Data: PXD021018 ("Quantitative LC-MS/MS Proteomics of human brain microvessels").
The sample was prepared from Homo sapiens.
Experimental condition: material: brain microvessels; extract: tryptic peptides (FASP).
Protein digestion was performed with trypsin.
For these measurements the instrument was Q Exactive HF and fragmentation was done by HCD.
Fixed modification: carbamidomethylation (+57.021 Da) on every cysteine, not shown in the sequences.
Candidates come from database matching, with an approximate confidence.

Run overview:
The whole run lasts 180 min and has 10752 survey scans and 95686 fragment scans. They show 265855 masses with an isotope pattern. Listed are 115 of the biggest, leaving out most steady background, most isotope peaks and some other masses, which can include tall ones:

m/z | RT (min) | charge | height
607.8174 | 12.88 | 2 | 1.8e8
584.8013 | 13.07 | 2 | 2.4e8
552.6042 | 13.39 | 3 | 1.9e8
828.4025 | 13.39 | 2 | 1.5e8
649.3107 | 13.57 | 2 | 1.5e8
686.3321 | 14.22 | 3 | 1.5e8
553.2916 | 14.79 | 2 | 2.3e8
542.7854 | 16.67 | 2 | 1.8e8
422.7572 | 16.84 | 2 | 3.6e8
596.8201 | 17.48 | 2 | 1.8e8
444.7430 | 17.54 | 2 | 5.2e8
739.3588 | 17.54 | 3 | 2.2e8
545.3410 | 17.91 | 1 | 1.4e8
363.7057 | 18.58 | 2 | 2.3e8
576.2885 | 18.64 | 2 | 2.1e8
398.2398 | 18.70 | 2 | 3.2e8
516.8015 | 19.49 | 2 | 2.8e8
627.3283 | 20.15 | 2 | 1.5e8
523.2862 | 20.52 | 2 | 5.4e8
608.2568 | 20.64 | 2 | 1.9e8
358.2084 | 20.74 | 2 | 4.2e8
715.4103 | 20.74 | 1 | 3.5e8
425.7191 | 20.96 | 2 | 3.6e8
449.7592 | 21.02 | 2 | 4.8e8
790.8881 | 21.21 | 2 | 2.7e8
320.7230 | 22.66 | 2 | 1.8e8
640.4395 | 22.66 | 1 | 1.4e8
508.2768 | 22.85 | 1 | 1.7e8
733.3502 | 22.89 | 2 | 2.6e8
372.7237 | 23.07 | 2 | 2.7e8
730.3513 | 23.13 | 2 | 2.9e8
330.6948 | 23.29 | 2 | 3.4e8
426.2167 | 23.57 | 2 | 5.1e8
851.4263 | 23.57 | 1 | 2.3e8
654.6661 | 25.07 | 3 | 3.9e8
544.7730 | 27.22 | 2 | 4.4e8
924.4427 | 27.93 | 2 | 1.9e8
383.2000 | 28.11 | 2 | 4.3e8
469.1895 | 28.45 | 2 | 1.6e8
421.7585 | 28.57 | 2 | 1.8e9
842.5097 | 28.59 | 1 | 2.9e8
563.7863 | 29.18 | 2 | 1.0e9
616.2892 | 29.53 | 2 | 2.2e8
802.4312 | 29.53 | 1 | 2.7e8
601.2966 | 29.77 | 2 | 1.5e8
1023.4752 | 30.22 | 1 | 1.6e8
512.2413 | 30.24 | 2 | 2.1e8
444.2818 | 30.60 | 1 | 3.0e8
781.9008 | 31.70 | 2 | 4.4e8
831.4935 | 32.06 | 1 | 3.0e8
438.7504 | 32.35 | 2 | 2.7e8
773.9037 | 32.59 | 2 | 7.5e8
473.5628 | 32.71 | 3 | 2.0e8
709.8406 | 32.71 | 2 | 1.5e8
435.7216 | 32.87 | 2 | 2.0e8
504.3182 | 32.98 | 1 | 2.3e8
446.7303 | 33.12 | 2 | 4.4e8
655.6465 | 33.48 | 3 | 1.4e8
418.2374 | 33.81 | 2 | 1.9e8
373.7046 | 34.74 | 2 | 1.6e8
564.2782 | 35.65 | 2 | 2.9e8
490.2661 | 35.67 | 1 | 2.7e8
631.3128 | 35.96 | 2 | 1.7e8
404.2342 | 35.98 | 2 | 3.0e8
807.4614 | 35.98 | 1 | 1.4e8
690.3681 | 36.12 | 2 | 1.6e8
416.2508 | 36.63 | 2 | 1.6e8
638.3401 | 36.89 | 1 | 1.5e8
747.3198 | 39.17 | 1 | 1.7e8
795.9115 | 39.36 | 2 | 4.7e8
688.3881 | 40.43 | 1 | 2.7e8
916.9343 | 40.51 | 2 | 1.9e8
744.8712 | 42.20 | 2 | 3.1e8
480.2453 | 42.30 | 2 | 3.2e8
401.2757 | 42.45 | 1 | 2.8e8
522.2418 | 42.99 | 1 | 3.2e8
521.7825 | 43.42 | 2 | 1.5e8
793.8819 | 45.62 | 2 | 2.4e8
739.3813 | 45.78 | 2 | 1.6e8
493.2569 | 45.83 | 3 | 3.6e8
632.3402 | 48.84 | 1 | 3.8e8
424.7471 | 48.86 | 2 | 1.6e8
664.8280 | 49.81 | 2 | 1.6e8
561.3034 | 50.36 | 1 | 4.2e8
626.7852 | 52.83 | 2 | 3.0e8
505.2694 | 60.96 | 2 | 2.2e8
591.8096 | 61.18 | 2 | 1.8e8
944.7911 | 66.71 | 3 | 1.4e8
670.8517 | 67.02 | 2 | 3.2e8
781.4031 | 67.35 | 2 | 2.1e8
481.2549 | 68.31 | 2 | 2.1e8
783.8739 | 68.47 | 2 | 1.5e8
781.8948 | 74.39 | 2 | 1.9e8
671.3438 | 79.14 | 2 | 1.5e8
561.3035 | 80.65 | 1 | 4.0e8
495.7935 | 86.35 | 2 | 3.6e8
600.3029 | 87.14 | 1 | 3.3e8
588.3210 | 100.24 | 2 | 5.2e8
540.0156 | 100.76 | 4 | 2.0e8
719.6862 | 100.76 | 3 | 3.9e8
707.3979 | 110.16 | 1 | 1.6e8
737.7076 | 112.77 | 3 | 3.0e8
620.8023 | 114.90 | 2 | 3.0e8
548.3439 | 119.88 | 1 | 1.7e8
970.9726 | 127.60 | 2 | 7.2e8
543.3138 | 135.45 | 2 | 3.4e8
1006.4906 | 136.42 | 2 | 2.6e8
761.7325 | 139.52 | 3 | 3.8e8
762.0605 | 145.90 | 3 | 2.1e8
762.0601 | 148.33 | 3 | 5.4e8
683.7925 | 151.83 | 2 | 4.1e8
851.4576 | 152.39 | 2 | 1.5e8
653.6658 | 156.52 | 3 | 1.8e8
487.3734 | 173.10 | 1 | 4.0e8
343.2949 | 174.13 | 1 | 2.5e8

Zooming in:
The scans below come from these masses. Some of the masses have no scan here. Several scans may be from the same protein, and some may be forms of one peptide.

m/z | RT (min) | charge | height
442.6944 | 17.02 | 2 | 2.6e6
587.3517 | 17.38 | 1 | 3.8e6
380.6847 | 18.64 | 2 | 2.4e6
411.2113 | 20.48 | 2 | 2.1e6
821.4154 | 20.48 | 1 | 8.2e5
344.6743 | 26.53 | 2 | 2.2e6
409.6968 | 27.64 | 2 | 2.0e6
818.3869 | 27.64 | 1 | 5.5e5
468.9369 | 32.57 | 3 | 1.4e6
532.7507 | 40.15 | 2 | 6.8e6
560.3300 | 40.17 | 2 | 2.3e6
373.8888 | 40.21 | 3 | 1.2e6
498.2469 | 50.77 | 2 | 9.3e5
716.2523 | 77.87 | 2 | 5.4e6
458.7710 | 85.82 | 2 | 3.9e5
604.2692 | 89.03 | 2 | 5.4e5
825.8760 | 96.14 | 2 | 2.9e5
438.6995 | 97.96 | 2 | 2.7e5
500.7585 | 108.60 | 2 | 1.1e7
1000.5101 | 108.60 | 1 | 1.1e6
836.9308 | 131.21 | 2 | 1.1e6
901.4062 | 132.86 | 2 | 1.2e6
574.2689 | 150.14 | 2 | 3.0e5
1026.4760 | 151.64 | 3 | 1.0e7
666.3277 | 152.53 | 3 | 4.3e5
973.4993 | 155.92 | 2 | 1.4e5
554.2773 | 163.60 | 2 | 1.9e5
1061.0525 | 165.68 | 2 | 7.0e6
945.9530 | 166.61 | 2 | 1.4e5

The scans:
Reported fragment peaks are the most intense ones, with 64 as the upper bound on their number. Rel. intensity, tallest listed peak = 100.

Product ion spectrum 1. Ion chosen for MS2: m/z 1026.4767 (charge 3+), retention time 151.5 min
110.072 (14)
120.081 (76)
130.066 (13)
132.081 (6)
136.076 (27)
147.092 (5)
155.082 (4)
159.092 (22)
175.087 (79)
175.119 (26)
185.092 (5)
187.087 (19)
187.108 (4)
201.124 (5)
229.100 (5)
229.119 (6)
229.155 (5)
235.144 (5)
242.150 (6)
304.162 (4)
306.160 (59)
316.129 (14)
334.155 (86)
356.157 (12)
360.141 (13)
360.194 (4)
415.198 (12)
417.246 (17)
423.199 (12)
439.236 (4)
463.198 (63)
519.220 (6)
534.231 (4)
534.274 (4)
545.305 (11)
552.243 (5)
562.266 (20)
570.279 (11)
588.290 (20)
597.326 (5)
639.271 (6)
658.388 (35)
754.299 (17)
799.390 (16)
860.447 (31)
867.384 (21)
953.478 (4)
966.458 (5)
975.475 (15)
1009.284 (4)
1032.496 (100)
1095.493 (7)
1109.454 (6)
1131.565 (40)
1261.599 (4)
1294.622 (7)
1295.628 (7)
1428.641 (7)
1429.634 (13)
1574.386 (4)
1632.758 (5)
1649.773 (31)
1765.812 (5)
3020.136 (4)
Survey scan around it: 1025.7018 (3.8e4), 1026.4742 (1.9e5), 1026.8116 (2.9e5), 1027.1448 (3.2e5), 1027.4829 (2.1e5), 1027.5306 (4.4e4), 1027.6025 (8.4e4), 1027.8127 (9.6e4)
Candidates: {"FWEVISDEHGIDPSGNYVGDSDLQLER": "99%"}
From: Tubulin beta-3 chain (TUBB3, Q13509)
Ions assigned: 110.072: imm. H, 120.081: imm. F, 136.076: imm. Y, 159.092: imm. W, 175.119: y1, 185.092: int PS, 201.124: int IS, 229.119: int EV, 242.150: int LQ, 304.162: y2, 306.160: a2, 316.129: int WE, 334.155: b2, 356.157: int PSGN, 415.198: int WEV, 417.246: y3, 423.199: int HGID, 463.198: b3, 519.220: int PSGNY, 534.274: a4, 545.305: y4, 562.266: b4, 658.388: y5, 860.447: y7, 975.475: y8, 1032.496: y9, 1131.565: y10, 1294.622: y11, 1295.628: y11 isotope, 1428.641: b12, 1632.758: y15-NH3, 1649.773: y15

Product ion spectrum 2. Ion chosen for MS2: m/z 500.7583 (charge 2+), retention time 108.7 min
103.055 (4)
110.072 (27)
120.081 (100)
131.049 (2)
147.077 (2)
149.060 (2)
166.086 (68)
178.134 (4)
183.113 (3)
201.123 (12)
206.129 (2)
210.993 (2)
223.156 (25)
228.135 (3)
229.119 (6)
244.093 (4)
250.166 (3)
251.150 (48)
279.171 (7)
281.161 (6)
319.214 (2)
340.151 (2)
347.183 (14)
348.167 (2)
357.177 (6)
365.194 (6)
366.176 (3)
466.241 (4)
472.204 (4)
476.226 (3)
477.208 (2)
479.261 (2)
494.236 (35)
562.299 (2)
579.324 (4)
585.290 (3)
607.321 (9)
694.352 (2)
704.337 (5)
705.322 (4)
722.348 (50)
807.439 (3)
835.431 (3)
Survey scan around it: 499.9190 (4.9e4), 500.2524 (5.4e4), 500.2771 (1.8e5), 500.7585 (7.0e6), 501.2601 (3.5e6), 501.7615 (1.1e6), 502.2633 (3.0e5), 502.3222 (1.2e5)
Candidates: {"HLNEIDLF": "99%"}
From: Prostaglandin E synthase 3 (PTGES3, Q15185)
Ions assigned: 110.072: imm. H, 120.081: imm. F, 166.086: y1, 201.123: int ID-CO, 223.156: a2, 228.135: int LN, 229.119: int ID, 244.093: int NE, 251.150: b2, 279.171: y2, 347.183: b3-H2O, 348.167: b3-NH3, 357.177: int LNE, 365.194: b3, 466.241: a4, 472.204: int NEID, 476.226: b4-H2O, 477.208: b4-NH3, 494.236: b4, 579.324: a5, 607.321: b5, 694.352: a6, 704.337: b6-H2O, 705.322: b6-NH3, 722.348: b6, 807.439: a7, 835.431: b7

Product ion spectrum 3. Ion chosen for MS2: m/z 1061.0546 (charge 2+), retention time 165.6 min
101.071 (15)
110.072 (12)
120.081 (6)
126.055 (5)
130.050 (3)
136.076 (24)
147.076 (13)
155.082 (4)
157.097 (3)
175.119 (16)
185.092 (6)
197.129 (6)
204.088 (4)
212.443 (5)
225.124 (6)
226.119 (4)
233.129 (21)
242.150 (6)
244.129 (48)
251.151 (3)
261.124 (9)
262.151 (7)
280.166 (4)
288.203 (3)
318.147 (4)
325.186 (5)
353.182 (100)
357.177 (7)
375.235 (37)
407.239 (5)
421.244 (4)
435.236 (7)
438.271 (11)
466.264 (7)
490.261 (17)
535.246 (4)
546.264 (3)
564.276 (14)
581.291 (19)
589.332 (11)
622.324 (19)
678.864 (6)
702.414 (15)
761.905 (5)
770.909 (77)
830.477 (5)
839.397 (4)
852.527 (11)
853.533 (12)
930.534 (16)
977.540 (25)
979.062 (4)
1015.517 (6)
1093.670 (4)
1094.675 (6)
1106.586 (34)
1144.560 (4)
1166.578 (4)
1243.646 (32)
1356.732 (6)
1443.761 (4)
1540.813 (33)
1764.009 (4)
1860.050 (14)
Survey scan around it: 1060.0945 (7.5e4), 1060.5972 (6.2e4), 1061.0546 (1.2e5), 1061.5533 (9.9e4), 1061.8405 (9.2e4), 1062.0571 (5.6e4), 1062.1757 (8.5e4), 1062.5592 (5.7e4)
Candidates: not identified

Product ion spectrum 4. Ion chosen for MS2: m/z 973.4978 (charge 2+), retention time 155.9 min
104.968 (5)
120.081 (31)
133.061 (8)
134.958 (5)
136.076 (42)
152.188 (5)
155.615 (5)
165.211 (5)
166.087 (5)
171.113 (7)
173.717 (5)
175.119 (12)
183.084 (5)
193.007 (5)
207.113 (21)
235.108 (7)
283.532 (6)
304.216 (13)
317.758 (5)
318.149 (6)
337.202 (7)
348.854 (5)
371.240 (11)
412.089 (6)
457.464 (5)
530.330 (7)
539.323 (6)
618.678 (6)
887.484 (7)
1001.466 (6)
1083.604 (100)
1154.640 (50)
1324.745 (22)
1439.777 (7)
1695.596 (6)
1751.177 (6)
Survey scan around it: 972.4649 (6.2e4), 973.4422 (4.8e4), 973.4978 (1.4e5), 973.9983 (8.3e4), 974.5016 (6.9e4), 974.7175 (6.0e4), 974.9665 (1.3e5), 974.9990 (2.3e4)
Candidates: {"AYNGTDGLAPVEVEELLR": "90%"}
From: Palmdelphin (PALMD, Q9NP74)
Ions assigned: 136.076: imm. Y, 171.113: int GL, 175.119: y1, 207.113: a2, 235.108: b2, 530.330: y4, 887.484: y7, 1083.604: y9, 1154.640: y10, 1324.745: y12, 1439.777: y13

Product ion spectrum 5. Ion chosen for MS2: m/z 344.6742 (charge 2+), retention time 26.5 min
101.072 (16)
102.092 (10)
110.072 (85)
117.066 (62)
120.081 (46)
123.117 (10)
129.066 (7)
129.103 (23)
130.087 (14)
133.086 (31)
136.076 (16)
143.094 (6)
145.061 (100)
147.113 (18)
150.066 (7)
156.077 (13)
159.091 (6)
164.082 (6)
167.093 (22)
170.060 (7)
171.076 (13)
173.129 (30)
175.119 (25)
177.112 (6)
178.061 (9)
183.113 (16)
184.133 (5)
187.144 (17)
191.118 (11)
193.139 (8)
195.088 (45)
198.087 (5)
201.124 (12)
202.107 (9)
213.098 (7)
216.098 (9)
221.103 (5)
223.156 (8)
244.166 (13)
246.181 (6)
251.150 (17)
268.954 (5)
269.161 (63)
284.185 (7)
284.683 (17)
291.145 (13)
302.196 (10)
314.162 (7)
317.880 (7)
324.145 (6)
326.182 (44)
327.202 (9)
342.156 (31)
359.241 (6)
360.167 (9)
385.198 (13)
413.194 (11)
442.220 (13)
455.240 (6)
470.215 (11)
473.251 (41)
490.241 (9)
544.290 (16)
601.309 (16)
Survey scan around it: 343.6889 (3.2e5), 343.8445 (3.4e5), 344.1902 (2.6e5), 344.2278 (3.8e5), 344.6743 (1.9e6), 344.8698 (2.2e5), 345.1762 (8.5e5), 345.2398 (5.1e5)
Candidates: {"SGAFGHL": "98%"}
From: Tubulin beta-3 chain (TUBB3, Q13509)
Ions assigned: 101.072: int GA-CO, 110.072: imm. H, 117.066: a2, 120.081: imm. F, 129.066: int GA, 145.061: b2, 167.093: int GH-CO, 195.088: int GH, 198.087: b3-H2O, 216.098: b3, 251.150: y2-H2O, 269.161: y2, 326.182: y3, 342.156: int FGH, 413.194: int AFGH, 455.240: y4-H2O, 473.251: y4, 544.290: y5, 601.309: y6

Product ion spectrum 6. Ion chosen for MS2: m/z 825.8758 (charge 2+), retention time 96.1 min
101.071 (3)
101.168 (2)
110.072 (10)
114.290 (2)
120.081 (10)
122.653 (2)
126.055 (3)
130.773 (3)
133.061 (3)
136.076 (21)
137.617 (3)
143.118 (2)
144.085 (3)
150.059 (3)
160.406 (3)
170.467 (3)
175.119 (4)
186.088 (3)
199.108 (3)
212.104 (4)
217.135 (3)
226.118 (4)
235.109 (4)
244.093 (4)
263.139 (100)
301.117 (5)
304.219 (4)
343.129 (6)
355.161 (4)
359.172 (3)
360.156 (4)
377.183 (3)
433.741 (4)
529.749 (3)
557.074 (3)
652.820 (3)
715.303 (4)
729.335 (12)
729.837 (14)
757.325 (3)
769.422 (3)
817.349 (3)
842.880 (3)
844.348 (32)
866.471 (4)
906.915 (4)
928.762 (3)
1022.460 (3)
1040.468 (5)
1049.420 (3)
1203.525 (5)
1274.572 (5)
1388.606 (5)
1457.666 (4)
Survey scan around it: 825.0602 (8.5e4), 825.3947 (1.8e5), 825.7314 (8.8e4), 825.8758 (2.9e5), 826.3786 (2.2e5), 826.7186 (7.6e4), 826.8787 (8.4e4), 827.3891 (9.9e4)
Candidates: {"SPTEYHEPVYANPF": "90%"}
From: Palmdelphin (PALMD, Q9NP74)
Ions assigned: 110.072: imm. H, 120.081: imm. F, 136.076: imm. Y, 186.088: int AN, 199.108: int PT, 212.104: int NP, 235.109: int YA, 263.139: y2, 359.172: y3-H2O, 360.156: y3-NH3, 377.183: y3, 715.303: b6, 844.348: b7, 1022.460: b9-H2O, 1040.468: b9, 1203.525: b10, 1274.572: b11, 1388.606: b12

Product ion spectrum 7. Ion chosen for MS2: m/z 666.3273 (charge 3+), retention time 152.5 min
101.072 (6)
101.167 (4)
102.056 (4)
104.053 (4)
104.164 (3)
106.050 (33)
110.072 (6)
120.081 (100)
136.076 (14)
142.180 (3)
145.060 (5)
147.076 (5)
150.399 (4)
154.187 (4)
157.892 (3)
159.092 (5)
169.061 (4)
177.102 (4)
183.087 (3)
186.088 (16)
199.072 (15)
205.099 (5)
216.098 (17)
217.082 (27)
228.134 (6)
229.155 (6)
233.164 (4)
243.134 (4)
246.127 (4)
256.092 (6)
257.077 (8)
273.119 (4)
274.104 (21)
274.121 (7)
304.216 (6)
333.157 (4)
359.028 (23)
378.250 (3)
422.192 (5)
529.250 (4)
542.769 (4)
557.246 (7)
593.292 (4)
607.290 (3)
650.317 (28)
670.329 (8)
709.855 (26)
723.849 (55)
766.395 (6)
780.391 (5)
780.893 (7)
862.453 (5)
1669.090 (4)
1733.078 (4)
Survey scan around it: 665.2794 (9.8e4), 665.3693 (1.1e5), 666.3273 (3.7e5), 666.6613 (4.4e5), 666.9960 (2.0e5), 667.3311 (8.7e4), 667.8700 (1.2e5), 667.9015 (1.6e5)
Candidates: {"SGAFGHLFRPDNFIFGQS": "99%"}
From: Tubulin beta-3 chain (TUBB3, Q13509)
Ions assigned: 101.072: imm. Q, 106.050: y1, 110.072: imm. H, 120.081: imm. F, 145.060: b2, 177.102: int FG-CO, 186.088: int GQ, 205.099: int FG, 216.098: b3, 217.082: y2-NH3, 273.119: y3-H2O, 274.104: y3-NH3, 333.157: int FGQ, 529.250: a6, 557.246: b6, 593.292: b11 2+, 650.317: b12 2+, 670.329: b7, 723.849: b13 2+, 780.391: b14 2+, 780.893: b14 2+ isotope

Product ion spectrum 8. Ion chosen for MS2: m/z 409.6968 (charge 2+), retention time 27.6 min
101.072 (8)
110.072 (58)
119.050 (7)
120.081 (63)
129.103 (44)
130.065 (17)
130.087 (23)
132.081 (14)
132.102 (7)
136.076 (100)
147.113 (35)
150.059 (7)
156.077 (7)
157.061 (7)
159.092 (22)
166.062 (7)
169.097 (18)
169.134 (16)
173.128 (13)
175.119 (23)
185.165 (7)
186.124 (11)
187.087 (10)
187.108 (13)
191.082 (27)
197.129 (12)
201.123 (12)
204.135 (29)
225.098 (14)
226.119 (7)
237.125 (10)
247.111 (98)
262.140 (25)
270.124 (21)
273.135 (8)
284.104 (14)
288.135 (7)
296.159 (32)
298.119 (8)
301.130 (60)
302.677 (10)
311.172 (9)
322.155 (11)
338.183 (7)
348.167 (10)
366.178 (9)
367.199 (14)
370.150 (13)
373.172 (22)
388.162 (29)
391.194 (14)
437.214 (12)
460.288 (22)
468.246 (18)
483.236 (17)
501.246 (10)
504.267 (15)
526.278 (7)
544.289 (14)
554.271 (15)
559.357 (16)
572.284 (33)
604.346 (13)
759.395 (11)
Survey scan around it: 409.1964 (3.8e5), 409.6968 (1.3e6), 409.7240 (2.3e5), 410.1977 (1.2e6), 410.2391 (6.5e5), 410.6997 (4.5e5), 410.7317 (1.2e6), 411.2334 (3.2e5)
Candidates: {"YHSLAPM": "95%"}
From: Ras-related protein Rab-5C (RAB5C, P51148) (or a close relative)
Ions assigned: 110.072: imm. H, 136.076: imm. Y, 150.059: y1, 247.111: y2, 273.135: a2, 301.130: b2, 338.183: int HSL, 370.150: b3-H2O, 388.162: b3, 483.236: b4-H2O, 501.246: b4, 544.289: a5, 554.271: b5-H2O, 572.284: b5

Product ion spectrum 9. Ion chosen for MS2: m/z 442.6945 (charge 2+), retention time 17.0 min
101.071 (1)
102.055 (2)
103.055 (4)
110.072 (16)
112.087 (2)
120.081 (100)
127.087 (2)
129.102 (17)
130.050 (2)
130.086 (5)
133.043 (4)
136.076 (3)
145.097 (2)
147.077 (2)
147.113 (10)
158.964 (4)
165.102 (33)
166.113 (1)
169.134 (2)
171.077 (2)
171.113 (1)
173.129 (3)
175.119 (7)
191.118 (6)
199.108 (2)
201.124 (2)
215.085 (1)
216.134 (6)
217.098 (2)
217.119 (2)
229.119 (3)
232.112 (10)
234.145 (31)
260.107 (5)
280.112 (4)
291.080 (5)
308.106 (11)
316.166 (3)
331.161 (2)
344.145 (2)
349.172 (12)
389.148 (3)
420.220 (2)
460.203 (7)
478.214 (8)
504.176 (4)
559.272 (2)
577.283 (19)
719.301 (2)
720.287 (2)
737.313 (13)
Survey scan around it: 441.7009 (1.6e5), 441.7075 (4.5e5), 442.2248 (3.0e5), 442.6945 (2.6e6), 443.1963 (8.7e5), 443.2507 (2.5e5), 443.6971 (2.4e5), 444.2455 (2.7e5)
Candidates: {"FCVEDSK": "99%"}
From: Prostaglandin E synthase 3 (PTGES3, Q15185)
Ions assigned: 102.055: imm. E, 120.081: imm. F, 129.102: y1-H2O, 130.086: y1-NH3, 133.043: imm. C(cam), 147.113: y1, 201.124: int VE-CO, 216.134: y2-H2O, 217.119: y2-NH3, 229.119: int VE, 232.112: int CV-CO, 234.145: y2, 260.107: int CV, 280.112: a2, 308.106: b2, 331.161: y3-H2O, 344.145: int VED, 349.172: y3, 389.148: int CVE, 460.203: y4-H2O, 478.214: y4, 504.176: int CVED, 559.272: y5-H2O, 577.283: y5, 719.301: y6-H2O, 720.287: y6-NH3, 737.313: y6

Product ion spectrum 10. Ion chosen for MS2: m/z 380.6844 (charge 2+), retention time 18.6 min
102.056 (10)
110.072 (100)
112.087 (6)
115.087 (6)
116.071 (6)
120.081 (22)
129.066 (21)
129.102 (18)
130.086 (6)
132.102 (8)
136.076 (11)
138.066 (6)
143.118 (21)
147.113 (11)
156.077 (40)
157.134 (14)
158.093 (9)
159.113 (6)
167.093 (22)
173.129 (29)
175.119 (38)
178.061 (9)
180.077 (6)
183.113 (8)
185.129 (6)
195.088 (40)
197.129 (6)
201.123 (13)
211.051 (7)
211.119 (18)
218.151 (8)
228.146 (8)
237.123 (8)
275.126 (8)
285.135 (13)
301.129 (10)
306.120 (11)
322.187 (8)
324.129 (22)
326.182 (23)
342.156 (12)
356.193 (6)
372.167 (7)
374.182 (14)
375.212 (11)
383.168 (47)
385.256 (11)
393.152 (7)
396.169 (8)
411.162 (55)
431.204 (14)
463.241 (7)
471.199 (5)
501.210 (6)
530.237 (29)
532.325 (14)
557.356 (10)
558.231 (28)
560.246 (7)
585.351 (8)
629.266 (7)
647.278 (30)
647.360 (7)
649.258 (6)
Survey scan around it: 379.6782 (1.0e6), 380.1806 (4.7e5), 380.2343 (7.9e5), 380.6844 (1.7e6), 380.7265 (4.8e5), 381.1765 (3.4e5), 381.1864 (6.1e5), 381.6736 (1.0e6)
Candidates: {"LSEAGFH": "80%", "anything else": "20%"}
From: BTB/POZ domain-containing protein KCTD8 (KCTD8, Q6ZWB6), if the peptide is right
Ions assigned: 102.056: imm. E, 110.072: imm. H, 120.081: imm. F, 138.066: y1-H2O, 156.077: y1, 173.129: a2, 183.113: b2-H2O, 201.123: b2, 285.135: y2-H2O, 342.156: y3-H2O, 431.204: y4, 560.246: y5, 629.266: y6-H2O, 647.278: y6

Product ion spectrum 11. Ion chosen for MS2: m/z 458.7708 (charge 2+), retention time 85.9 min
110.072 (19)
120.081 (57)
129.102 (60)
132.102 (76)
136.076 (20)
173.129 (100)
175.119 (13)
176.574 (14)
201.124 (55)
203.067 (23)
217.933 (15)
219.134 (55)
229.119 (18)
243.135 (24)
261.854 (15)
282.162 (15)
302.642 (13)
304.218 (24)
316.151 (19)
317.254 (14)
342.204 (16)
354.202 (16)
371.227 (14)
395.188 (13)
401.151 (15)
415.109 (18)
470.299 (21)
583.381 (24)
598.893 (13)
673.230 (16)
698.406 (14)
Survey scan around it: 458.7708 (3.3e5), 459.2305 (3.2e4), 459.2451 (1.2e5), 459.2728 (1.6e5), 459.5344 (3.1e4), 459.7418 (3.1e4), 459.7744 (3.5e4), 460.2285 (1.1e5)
Candidates: {"KIEVLDSL": "99%"}
From: Mitofusin-2 (MFN2, O95140)
Ions assigned: 132.102: y1, 201.124: y2-H2O, 219.134: y2, 316.151: y3-H2O, 342.204: int IEV, 354.202: b3-NH3, 371.227: b3, 470.299: b4, 583.381: b5, 698.406: b6

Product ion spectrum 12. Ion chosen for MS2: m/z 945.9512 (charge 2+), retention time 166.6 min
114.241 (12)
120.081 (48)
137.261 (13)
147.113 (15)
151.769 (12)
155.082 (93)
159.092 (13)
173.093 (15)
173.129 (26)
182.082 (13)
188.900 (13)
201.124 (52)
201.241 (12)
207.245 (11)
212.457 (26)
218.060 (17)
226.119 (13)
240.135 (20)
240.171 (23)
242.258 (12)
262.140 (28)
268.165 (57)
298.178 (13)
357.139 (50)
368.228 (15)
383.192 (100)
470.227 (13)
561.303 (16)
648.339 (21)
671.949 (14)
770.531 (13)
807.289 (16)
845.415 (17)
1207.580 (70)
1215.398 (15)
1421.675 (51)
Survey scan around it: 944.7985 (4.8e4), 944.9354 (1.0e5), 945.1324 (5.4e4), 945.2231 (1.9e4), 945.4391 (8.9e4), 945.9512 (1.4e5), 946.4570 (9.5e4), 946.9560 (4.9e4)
Candidates: {"DSPGIDVTTELDSWIDK": "90%"}
From: Mitofusin-2 (MFN2, O95140)
Ions assigned: 147.113: y1, 159.092: imm. W, 262.140: y2, 268.165: int PGI, 357.139: b4, 383.192: int PGID, 470.227: b5, 561.303: y4, 648.339: y5, 1207.580: y10, 1421.675: y12

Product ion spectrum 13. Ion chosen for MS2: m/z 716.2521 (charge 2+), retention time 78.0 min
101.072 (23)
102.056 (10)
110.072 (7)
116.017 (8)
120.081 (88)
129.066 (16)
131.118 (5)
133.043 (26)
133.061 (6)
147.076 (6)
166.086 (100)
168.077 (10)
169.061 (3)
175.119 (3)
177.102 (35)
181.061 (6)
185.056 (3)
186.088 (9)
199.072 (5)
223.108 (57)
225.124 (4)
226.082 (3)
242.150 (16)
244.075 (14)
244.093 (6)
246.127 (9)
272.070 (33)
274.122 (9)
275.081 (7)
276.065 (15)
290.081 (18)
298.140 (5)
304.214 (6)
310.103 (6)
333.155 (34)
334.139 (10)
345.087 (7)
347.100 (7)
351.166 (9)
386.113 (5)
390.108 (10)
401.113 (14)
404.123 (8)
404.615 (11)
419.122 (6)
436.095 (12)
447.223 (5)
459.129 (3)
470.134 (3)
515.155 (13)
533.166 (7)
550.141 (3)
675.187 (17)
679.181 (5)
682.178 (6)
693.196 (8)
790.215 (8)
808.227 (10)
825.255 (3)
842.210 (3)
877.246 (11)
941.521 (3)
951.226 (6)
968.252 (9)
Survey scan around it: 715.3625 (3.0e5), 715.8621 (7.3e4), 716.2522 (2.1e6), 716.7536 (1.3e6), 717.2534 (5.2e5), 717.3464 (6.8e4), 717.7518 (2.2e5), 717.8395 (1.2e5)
Candidates: {"ECENCDCLQGF": "99%"}
From: Tubulin beta-3 chain (TUBB3, Q13509)
Ions assigned: 101.072: imm. Q, 102.056: a1, 120.081: imm. F, 133.043: imm. C(cam), 166.086: y1, 186.088: int QG, 223.108: y2, 226.082: int EN-H2O, 242.150: int LQ, 244.093: int EN, 246.127: int CL-CO, 272.070: b2-H2O, 274.122: int CL, 275.081: int NC, 276.065: int CD, 290.081: b2, 333.155: y3-H2O, 334.139: y3-NH3, 351.166: y3, 386.113: int CEN-H2O, 390.108: int NCD, 401.113: b3-H2O, 404.123: int CEN, 419.122: b3, 436.095: int CDC, 447.223: y4-NH3, 515.155: b4-H2O, 533.166: b4, 550.141: int NCDC, 675.187: b5-H2O, 693.196: b5, 790.215: b6-H2O, 808.227: b6, 951.226: b7-NH3, 968.252: b7

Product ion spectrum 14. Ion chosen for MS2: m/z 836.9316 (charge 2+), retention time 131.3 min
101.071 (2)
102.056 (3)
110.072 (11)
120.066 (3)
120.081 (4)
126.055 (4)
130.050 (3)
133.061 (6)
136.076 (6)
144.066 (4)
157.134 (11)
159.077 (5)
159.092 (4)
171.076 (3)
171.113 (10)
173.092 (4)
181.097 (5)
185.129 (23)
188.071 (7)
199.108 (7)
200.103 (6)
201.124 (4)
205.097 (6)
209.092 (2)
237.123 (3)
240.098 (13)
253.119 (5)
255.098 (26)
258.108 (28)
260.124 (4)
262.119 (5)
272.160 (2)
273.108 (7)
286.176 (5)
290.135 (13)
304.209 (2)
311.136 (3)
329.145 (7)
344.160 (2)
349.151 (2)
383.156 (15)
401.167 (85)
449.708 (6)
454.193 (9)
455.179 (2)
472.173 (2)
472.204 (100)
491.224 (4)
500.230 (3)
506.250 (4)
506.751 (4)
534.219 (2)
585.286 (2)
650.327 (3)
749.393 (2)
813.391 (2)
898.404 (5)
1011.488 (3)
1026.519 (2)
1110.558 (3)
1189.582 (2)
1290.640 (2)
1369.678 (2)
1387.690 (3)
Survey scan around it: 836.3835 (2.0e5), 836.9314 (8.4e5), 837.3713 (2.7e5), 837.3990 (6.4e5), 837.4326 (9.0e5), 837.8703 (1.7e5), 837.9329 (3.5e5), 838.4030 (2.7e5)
Candidates: {"LATPTYGDLNHLVSAT": "90%"}
From: Tubulin beta-3 chain (TUBB3, Q13509)
Ions assigned: 102.056: y1-H2O, 110.072: imm. H, 120.066: y1, 136.076: imm. Y, 157.134: a2, 173.092: y2-H2O, 185.129: b2, 260.124: y3-H2O, 286.176: b3, 1026.519: y10, 1189.582: y11, 1290.640: y12, 1369.678: y13-H2O, 1387.690: y13

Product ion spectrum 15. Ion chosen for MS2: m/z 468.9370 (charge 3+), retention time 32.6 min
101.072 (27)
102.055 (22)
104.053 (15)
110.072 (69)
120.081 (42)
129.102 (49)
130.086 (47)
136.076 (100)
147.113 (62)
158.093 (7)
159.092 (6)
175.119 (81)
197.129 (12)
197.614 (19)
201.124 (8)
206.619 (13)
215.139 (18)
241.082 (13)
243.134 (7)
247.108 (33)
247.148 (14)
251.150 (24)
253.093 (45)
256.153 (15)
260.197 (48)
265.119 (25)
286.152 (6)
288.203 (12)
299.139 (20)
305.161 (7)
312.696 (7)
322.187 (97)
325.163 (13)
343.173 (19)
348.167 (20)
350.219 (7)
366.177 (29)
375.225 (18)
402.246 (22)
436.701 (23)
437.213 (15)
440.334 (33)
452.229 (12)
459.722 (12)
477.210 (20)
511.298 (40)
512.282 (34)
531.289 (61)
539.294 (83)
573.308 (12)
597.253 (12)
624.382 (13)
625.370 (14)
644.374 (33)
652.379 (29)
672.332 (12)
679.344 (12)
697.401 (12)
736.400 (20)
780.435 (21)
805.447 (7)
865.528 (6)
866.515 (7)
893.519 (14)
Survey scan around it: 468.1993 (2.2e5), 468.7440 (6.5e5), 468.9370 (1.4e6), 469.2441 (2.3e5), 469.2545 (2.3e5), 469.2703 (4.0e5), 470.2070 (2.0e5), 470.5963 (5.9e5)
Candidates: {"ERGPVLQLHDLK": "99%"}
From: Cell surface glycoprotein MUC18 (MCAM, P43121)
Ions assigned: 101.072: imm. Q, 102.055: a1, 110.072: imm. H, 129.102: y1-H2O, 130.086: y1-NH3, 147.113: y1, 260.197: y2, 286.152: b2, 325.163: b3-H2O, 343.173: b3, 366.177: int LHD, 375.225: y3, 511.298: a5, 512.282: y4, 539.294: b5, 573.308: b10 2+, 624.382: a6, 625.370: y5, 652.379: b6, 736.400: y6-NH3, 780.435: b7, 865.528: a8, 866.515: y7, 893.519: b8

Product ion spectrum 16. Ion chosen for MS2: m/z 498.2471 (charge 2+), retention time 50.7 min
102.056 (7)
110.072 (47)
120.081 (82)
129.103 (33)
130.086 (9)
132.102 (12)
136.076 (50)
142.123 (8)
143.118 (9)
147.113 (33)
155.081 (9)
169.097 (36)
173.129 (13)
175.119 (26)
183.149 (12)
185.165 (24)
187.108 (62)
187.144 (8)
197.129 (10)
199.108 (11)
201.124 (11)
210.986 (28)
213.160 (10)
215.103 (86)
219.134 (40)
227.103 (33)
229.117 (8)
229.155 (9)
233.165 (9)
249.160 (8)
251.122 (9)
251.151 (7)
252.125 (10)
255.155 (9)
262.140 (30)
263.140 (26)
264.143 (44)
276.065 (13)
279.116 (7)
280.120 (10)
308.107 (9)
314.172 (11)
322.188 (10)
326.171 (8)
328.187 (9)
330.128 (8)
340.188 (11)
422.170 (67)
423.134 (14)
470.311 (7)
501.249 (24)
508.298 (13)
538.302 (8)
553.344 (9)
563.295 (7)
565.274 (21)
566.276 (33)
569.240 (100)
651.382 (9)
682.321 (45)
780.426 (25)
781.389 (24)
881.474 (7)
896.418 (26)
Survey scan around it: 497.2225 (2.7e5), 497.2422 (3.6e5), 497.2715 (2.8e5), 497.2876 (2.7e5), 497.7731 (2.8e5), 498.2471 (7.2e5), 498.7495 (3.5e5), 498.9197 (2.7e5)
Candidates: {"VDVIFCDK": "99%"}
From: Ubiquitin carboxyl-terminal hydrolase 7 (USP7, Q93009)
Ions assigned: 120.081: imm. F, 129.103: y1-H2O, 130.086: y1-NH3, 147.113: y1, 185.165: int VI-CO, 187.108: a2, 213.160: int VI, 215.103: b2, 262.140: y2, 276.065: int CD, 308.107: int FC, 314.172: b3, 328.187: int DVI, 422.170: y3, 423.134: int FCD, 569.240: y4, 682.321: y5, 781.389: y6, 896.418: y7

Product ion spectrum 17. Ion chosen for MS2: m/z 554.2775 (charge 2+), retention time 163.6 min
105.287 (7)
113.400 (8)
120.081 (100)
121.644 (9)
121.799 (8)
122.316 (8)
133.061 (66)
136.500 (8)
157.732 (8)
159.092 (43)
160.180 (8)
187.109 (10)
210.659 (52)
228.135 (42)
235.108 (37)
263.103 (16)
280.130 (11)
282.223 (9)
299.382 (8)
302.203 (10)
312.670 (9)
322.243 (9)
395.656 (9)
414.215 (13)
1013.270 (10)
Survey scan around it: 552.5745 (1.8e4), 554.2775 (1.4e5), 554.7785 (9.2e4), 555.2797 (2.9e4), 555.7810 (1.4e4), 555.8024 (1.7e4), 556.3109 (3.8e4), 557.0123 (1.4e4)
Candidates: {"LNWLSVDFN": "98%"}
From: Prostaglandin E synthase 3 (PTGES3, Q15185)
Ions assigned: 120.081: imm. F, 133.061: y1, 159.092: imm. W, 187.109: int SV, 228.135: b2, 263.103: y2-NH3, 280.130: y2, 414.215: b3

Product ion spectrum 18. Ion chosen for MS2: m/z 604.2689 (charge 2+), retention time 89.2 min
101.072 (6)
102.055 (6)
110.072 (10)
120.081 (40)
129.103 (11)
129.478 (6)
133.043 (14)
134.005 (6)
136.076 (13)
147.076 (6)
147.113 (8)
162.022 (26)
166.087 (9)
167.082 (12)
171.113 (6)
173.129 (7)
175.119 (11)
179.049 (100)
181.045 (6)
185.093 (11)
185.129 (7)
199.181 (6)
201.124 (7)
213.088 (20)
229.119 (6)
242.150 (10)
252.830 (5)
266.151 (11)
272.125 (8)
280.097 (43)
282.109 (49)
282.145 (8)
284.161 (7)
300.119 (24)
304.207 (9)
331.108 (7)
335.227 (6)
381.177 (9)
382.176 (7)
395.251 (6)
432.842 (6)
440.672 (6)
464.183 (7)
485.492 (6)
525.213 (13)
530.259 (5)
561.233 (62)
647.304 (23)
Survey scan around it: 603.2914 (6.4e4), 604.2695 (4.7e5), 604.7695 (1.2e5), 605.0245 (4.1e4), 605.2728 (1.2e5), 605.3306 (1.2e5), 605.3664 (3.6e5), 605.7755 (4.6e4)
Candidates: {"DPSVFTPPSTC": "99%"}
From: Mammalian ependymin-related protein 1 (EPDR1, Q9UM22)
Ions assigned: 120.081: imm. F, 133.043: imm. C(cam), 179.049: y1, 185.093: a2, 213.088: b2, 266.151: int PSV-H2O, 272.125: a3, 280.097: y2, 282.109: b3-H2O, 282.145: int PPS, 284.161: int PSV, 300.119: b3, 381.177: b4-H2O, 464.183: y4, 561.233: y5, 647.304: b6

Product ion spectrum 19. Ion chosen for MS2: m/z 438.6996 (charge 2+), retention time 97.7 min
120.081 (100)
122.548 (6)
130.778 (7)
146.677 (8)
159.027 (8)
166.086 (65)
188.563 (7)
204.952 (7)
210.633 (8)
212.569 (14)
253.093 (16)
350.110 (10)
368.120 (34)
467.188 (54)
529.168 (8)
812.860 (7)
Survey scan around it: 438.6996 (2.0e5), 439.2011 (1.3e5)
Candidates: {"DHDVMLF": "95%"}
From: Ubiquitin carboxyl-terminal hydrolase 7 (USP7, Q93009)
Ions assigned: 120.081: imm. F, 166.086: y1, 253.093: b2, 350.110: b3-H2O, 368.120: b3, 467.188: b4

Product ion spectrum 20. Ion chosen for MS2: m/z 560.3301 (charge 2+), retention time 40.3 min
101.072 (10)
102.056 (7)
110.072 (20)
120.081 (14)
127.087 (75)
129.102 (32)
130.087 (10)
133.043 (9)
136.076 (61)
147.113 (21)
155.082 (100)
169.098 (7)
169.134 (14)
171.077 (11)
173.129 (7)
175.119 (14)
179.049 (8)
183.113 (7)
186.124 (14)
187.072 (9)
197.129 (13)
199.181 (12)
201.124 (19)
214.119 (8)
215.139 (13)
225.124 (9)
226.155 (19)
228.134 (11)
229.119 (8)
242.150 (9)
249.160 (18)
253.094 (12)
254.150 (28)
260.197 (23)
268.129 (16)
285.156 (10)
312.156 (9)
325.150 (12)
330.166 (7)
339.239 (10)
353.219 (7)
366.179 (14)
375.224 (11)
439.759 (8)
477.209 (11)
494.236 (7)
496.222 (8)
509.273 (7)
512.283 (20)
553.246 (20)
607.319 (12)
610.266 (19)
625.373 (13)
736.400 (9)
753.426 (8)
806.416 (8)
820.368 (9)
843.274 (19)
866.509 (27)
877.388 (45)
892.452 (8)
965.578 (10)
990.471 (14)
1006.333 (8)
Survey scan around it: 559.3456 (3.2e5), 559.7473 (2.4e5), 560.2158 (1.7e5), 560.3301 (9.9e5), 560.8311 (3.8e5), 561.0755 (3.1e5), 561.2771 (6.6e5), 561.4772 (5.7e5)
Relative to scan 15, the neutral mass is about 285.14 Da lighter. Shared peaks include that scan's y1, y2, y3, y4, y5 and y7. Moved by the same mass: that scan's b5 to 254.150 (b3 here).
Candidates: {"GPVLQLHDLK": "99%"}
From: Cell surface glycoprotein MUC18 (MCAM, P43121)
Ions assigned: 101.072: imm. Q, 110.072: imm. H, 127.087: a2, 129.102: y1-H2O, 130.087: y1-NH3, 147.113: y1, 155.082: b2, 226.155: a3, 254.150: b3, 260.197: y2, 366.179: int LHD, 375.224: y3, 494.236: int QLHD, 512.283: y4, 625.373: y5, 736.400: y6-NH3, 753.426: y6, 866.509: y7, 965.578: y8

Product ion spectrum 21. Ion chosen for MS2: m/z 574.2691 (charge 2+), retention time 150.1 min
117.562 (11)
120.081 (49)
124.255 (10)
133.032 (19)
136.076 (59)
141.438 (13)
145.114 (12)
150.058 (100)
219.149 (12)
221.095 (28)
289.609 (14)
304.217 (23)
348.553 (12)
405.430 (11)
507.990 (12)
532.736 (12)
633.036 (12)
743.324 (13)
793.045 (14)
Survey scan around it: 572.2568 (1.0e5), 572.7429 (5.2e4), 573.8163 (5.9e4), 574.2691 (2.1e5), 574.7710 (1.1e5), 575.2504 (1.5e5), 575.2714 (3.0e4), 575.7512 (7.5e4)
Candidates: {"ENLEQEIAAM": "80%", "anything else": "20%"}
From: Mitofusin-2 (MFN2, O95140), if the peptide is right
Ions assigned: 150.058: y1, 221.095: y2, 743.324: b6

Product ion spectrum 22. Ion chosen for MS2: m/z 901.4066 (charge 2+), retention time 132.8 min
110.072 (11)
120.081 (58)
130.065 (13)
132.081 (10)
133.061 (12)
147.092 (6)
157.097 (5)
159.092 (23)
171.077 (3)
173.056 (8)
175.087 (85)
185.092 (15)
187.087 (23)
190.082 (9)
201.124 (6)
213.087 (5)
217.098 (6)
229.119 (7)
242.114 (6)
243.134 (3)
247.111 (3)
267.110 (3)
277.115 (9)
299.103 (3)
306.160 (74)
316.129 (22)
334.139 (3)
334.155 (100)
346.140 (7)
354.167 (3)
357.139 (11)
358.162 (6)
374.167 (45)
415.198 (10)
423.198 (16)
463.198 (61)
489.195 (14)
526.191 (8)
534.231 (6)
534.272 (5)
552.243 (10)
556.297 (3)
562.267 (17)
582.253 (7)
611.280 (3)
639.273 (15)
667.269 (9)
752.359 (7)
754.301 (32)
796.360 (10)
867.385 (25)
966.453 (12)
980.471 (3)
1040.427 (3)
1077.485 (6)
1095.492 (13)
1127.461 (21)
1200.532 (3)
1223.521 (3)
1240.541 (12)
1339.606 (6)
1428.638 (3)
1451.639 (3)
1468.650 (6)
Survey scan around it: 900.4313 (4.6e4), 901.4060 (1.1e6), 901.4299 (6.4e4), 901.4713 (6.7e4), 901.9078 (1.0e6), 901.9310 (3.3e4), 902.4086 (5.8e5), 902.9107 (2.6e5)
Against scan 1, the neutral mass is about 1275.61 Da lighter. Shared peaks include that scan's b2, b3, b4 and b12. Shifted by that mass: that scan's y15 to 374.167 (y4 here).
Candidates: {"FWEVISDEHGIDPSGN": "99%"}
From: Tubulin beta-3 chain (TUBB3, Q13509)
Ions assigned: 110.072: imm. H, 120.081: imm. F, 133.061: y1, 157.097: int PS-CO, 159.092: imm. W, 173.056: y2-NH3, 185.092: int PS, 190.082: y2, 201.124: int IS, 213.087: int DP, 229.119: int EV, 242.114: int PSG, 267.110: int EH, 277.115: y3, 306.160: a2, 316.129: int WE, 334.155: b2, 357.139: y4-NH3, 374.167: y4, 415.198: int WEV, 423.198: int HGID, 463.198: b3, 489.195: y5, 534.272: a4, 562.267: b4, 796.360: y8, 1040.427: y10, 1127.461: y11, 1200.532: b10, 1223.521: y12-NH3, 1240.541: y12, 1339.606: y13, 1428.638: b12, 1451.639: y14-NH3, 1468.650: y14

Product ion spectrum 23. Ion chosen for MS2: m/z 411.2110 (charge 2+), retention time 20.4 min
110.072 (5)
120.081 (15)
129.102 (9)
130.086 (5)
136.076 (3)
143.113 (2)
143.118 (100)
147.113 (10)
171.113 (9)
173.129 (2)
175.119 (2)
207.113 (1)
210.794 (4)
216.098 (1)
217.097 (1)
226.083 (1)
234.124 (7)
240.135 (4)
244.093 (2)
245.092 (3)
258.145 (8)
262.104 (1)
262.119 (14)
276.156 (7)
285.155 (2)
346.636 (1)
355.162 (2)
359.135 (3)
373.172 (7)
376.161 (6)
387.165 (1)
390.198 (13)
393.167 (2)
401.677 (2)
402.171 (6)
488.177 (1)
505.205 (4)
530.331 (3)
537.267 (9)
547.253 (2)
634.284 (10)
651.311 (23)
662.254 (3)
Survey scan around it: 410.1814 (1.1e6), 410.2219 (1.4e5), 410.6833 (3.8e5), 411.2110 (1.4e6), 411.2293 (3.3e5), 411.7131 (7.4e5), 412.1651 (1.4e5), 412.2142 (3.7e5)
Candidates: {"GINFNEK": "99%"}
From: CD63 antigen (CD63, P08962)
Ions assigned: 120.081: imm. F, 129.102: y1-H2O, 130.086: y1-NH3, 143.118: a2, 147.113: y1, 171.113: b2, 216.098: int NE-CO, 226.083: int NE-H2O, 234.124: int NF-CO, 244.093: int NE, 258.145: y2-H2O, 262.119: int NF, 276.156: y2, 285.155: b3, 373.172: y3-NH3, 376.161: int NFN, 390.198: y3, 505.205: int NFNE, 537.267: y4, 634.284: y5-NH3, 651.311: y5

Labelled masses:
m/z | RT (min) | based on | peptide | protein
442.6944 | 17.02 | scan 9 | FCVEDSK | PTGES3
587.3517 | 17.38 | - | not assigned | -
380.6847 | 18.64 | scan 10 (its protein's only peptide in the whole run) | LSEAGFH (uncertain) | KCTD8, if the peptide is right (rests on one peptide)
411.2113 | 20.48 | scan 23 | GINFNEK | CD63
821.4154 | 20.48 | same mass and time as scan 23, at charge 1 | GINFNEK | CD63
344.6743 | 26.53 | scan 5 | SGAFGHL | TUBB3
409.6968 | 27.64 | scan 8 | YHSLAPM | RAB5C (or a close relative)
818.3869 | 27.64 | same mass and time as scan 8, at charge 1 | YHSLAPM | RAB5C (or a close relative)
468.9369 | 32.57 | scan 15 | ERGPVLQLHDLK | MCAM
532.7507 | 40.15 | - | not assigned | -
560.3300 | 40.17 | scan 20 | GPVLQLHDLK | MCAM
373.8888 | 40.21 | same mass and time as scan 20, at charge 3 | GPVLQLHDLK | MCAM
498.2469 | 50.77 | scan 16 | VDVIFCDK | USP7
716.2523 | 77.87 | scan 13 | ECENCDCLQGF | TUBB3
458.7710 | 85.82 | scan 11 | KIEVLDSL | MFN2
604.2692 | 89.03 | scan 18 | DPSVFTPPSTC | EPDR1
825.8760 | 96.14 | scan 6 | SPTEYHEPVYANPF | PALMD
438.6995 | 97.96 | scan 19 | DHDVMLF | USP7
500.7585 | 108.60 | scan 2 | HLNEIDLF | PTGES3
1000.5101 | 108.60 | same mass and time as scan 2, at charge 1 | HLNEIDLF | PTGES3
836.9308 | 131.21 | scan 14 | LATPTYGDLNHLVSAT | TUBB3
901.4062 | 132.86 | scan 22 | FWEVISDEHGIDPSGN | TUBB3
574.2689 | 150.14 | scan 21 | ENLEQEIAAM (uncertain) | MFN2, if the peptide is right
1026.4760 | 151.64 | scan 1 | FWEVISDEHGIDPSGNYVGDSDLQLER | TUBB3
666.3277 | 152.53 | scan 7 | SGAFGHLFRPDNFIFGQS | TUBB3
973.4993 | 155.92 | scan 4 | AYNGTDGLAPVEVEELLR | PALMD
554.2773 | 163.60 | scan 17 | LNWLSVDFN | PTGES3
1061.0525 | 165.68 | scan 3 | not assigned | -
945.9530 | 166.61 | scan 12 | DSPGIDVTTELDSWIDK | MFN2

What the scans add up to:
- Scans 1, 5, 7, 13, 14 and 22: 6 peptides of Tubulin beta-3 chain (TUBB3, Q13509). These scans cover residues 20-46, 78-95, 123-133 and 217-232 of its 450 residues.
- Scans 2, 9 and 17: 3 peptides of Prostaglandin E synthase 3 (PTGES3, Q15185). These scans cover residues 19-25, 49-56 and 96-104 of its 160 residues.
- Scans 4 and 6: 2 peptides of Palmdelphin (PALMD, Q9NP74). These scans cover residues 227-244 and 253-266 of its 551 residues.
- Scans 11 and 12: 2 peptides of Mitofusin-2 (MFN2, O95140). These scans cover residues 199-215 and 720-727 of its 757 residues. Scan 21 may belong here too.
- Scans 15 and 20: 2 peptides of Cell surface glycoprotein MUC18 (MCAM, P43121). These scans cover residues 387-398 of its 646 residues.
- Scans 16 and 19: 2 peptides of Ubiquitin carboxyl-terminal hydrolase 7 (USP7, Q93009). These scans cover residues 682-688 and 794-801 of its 1102 residues.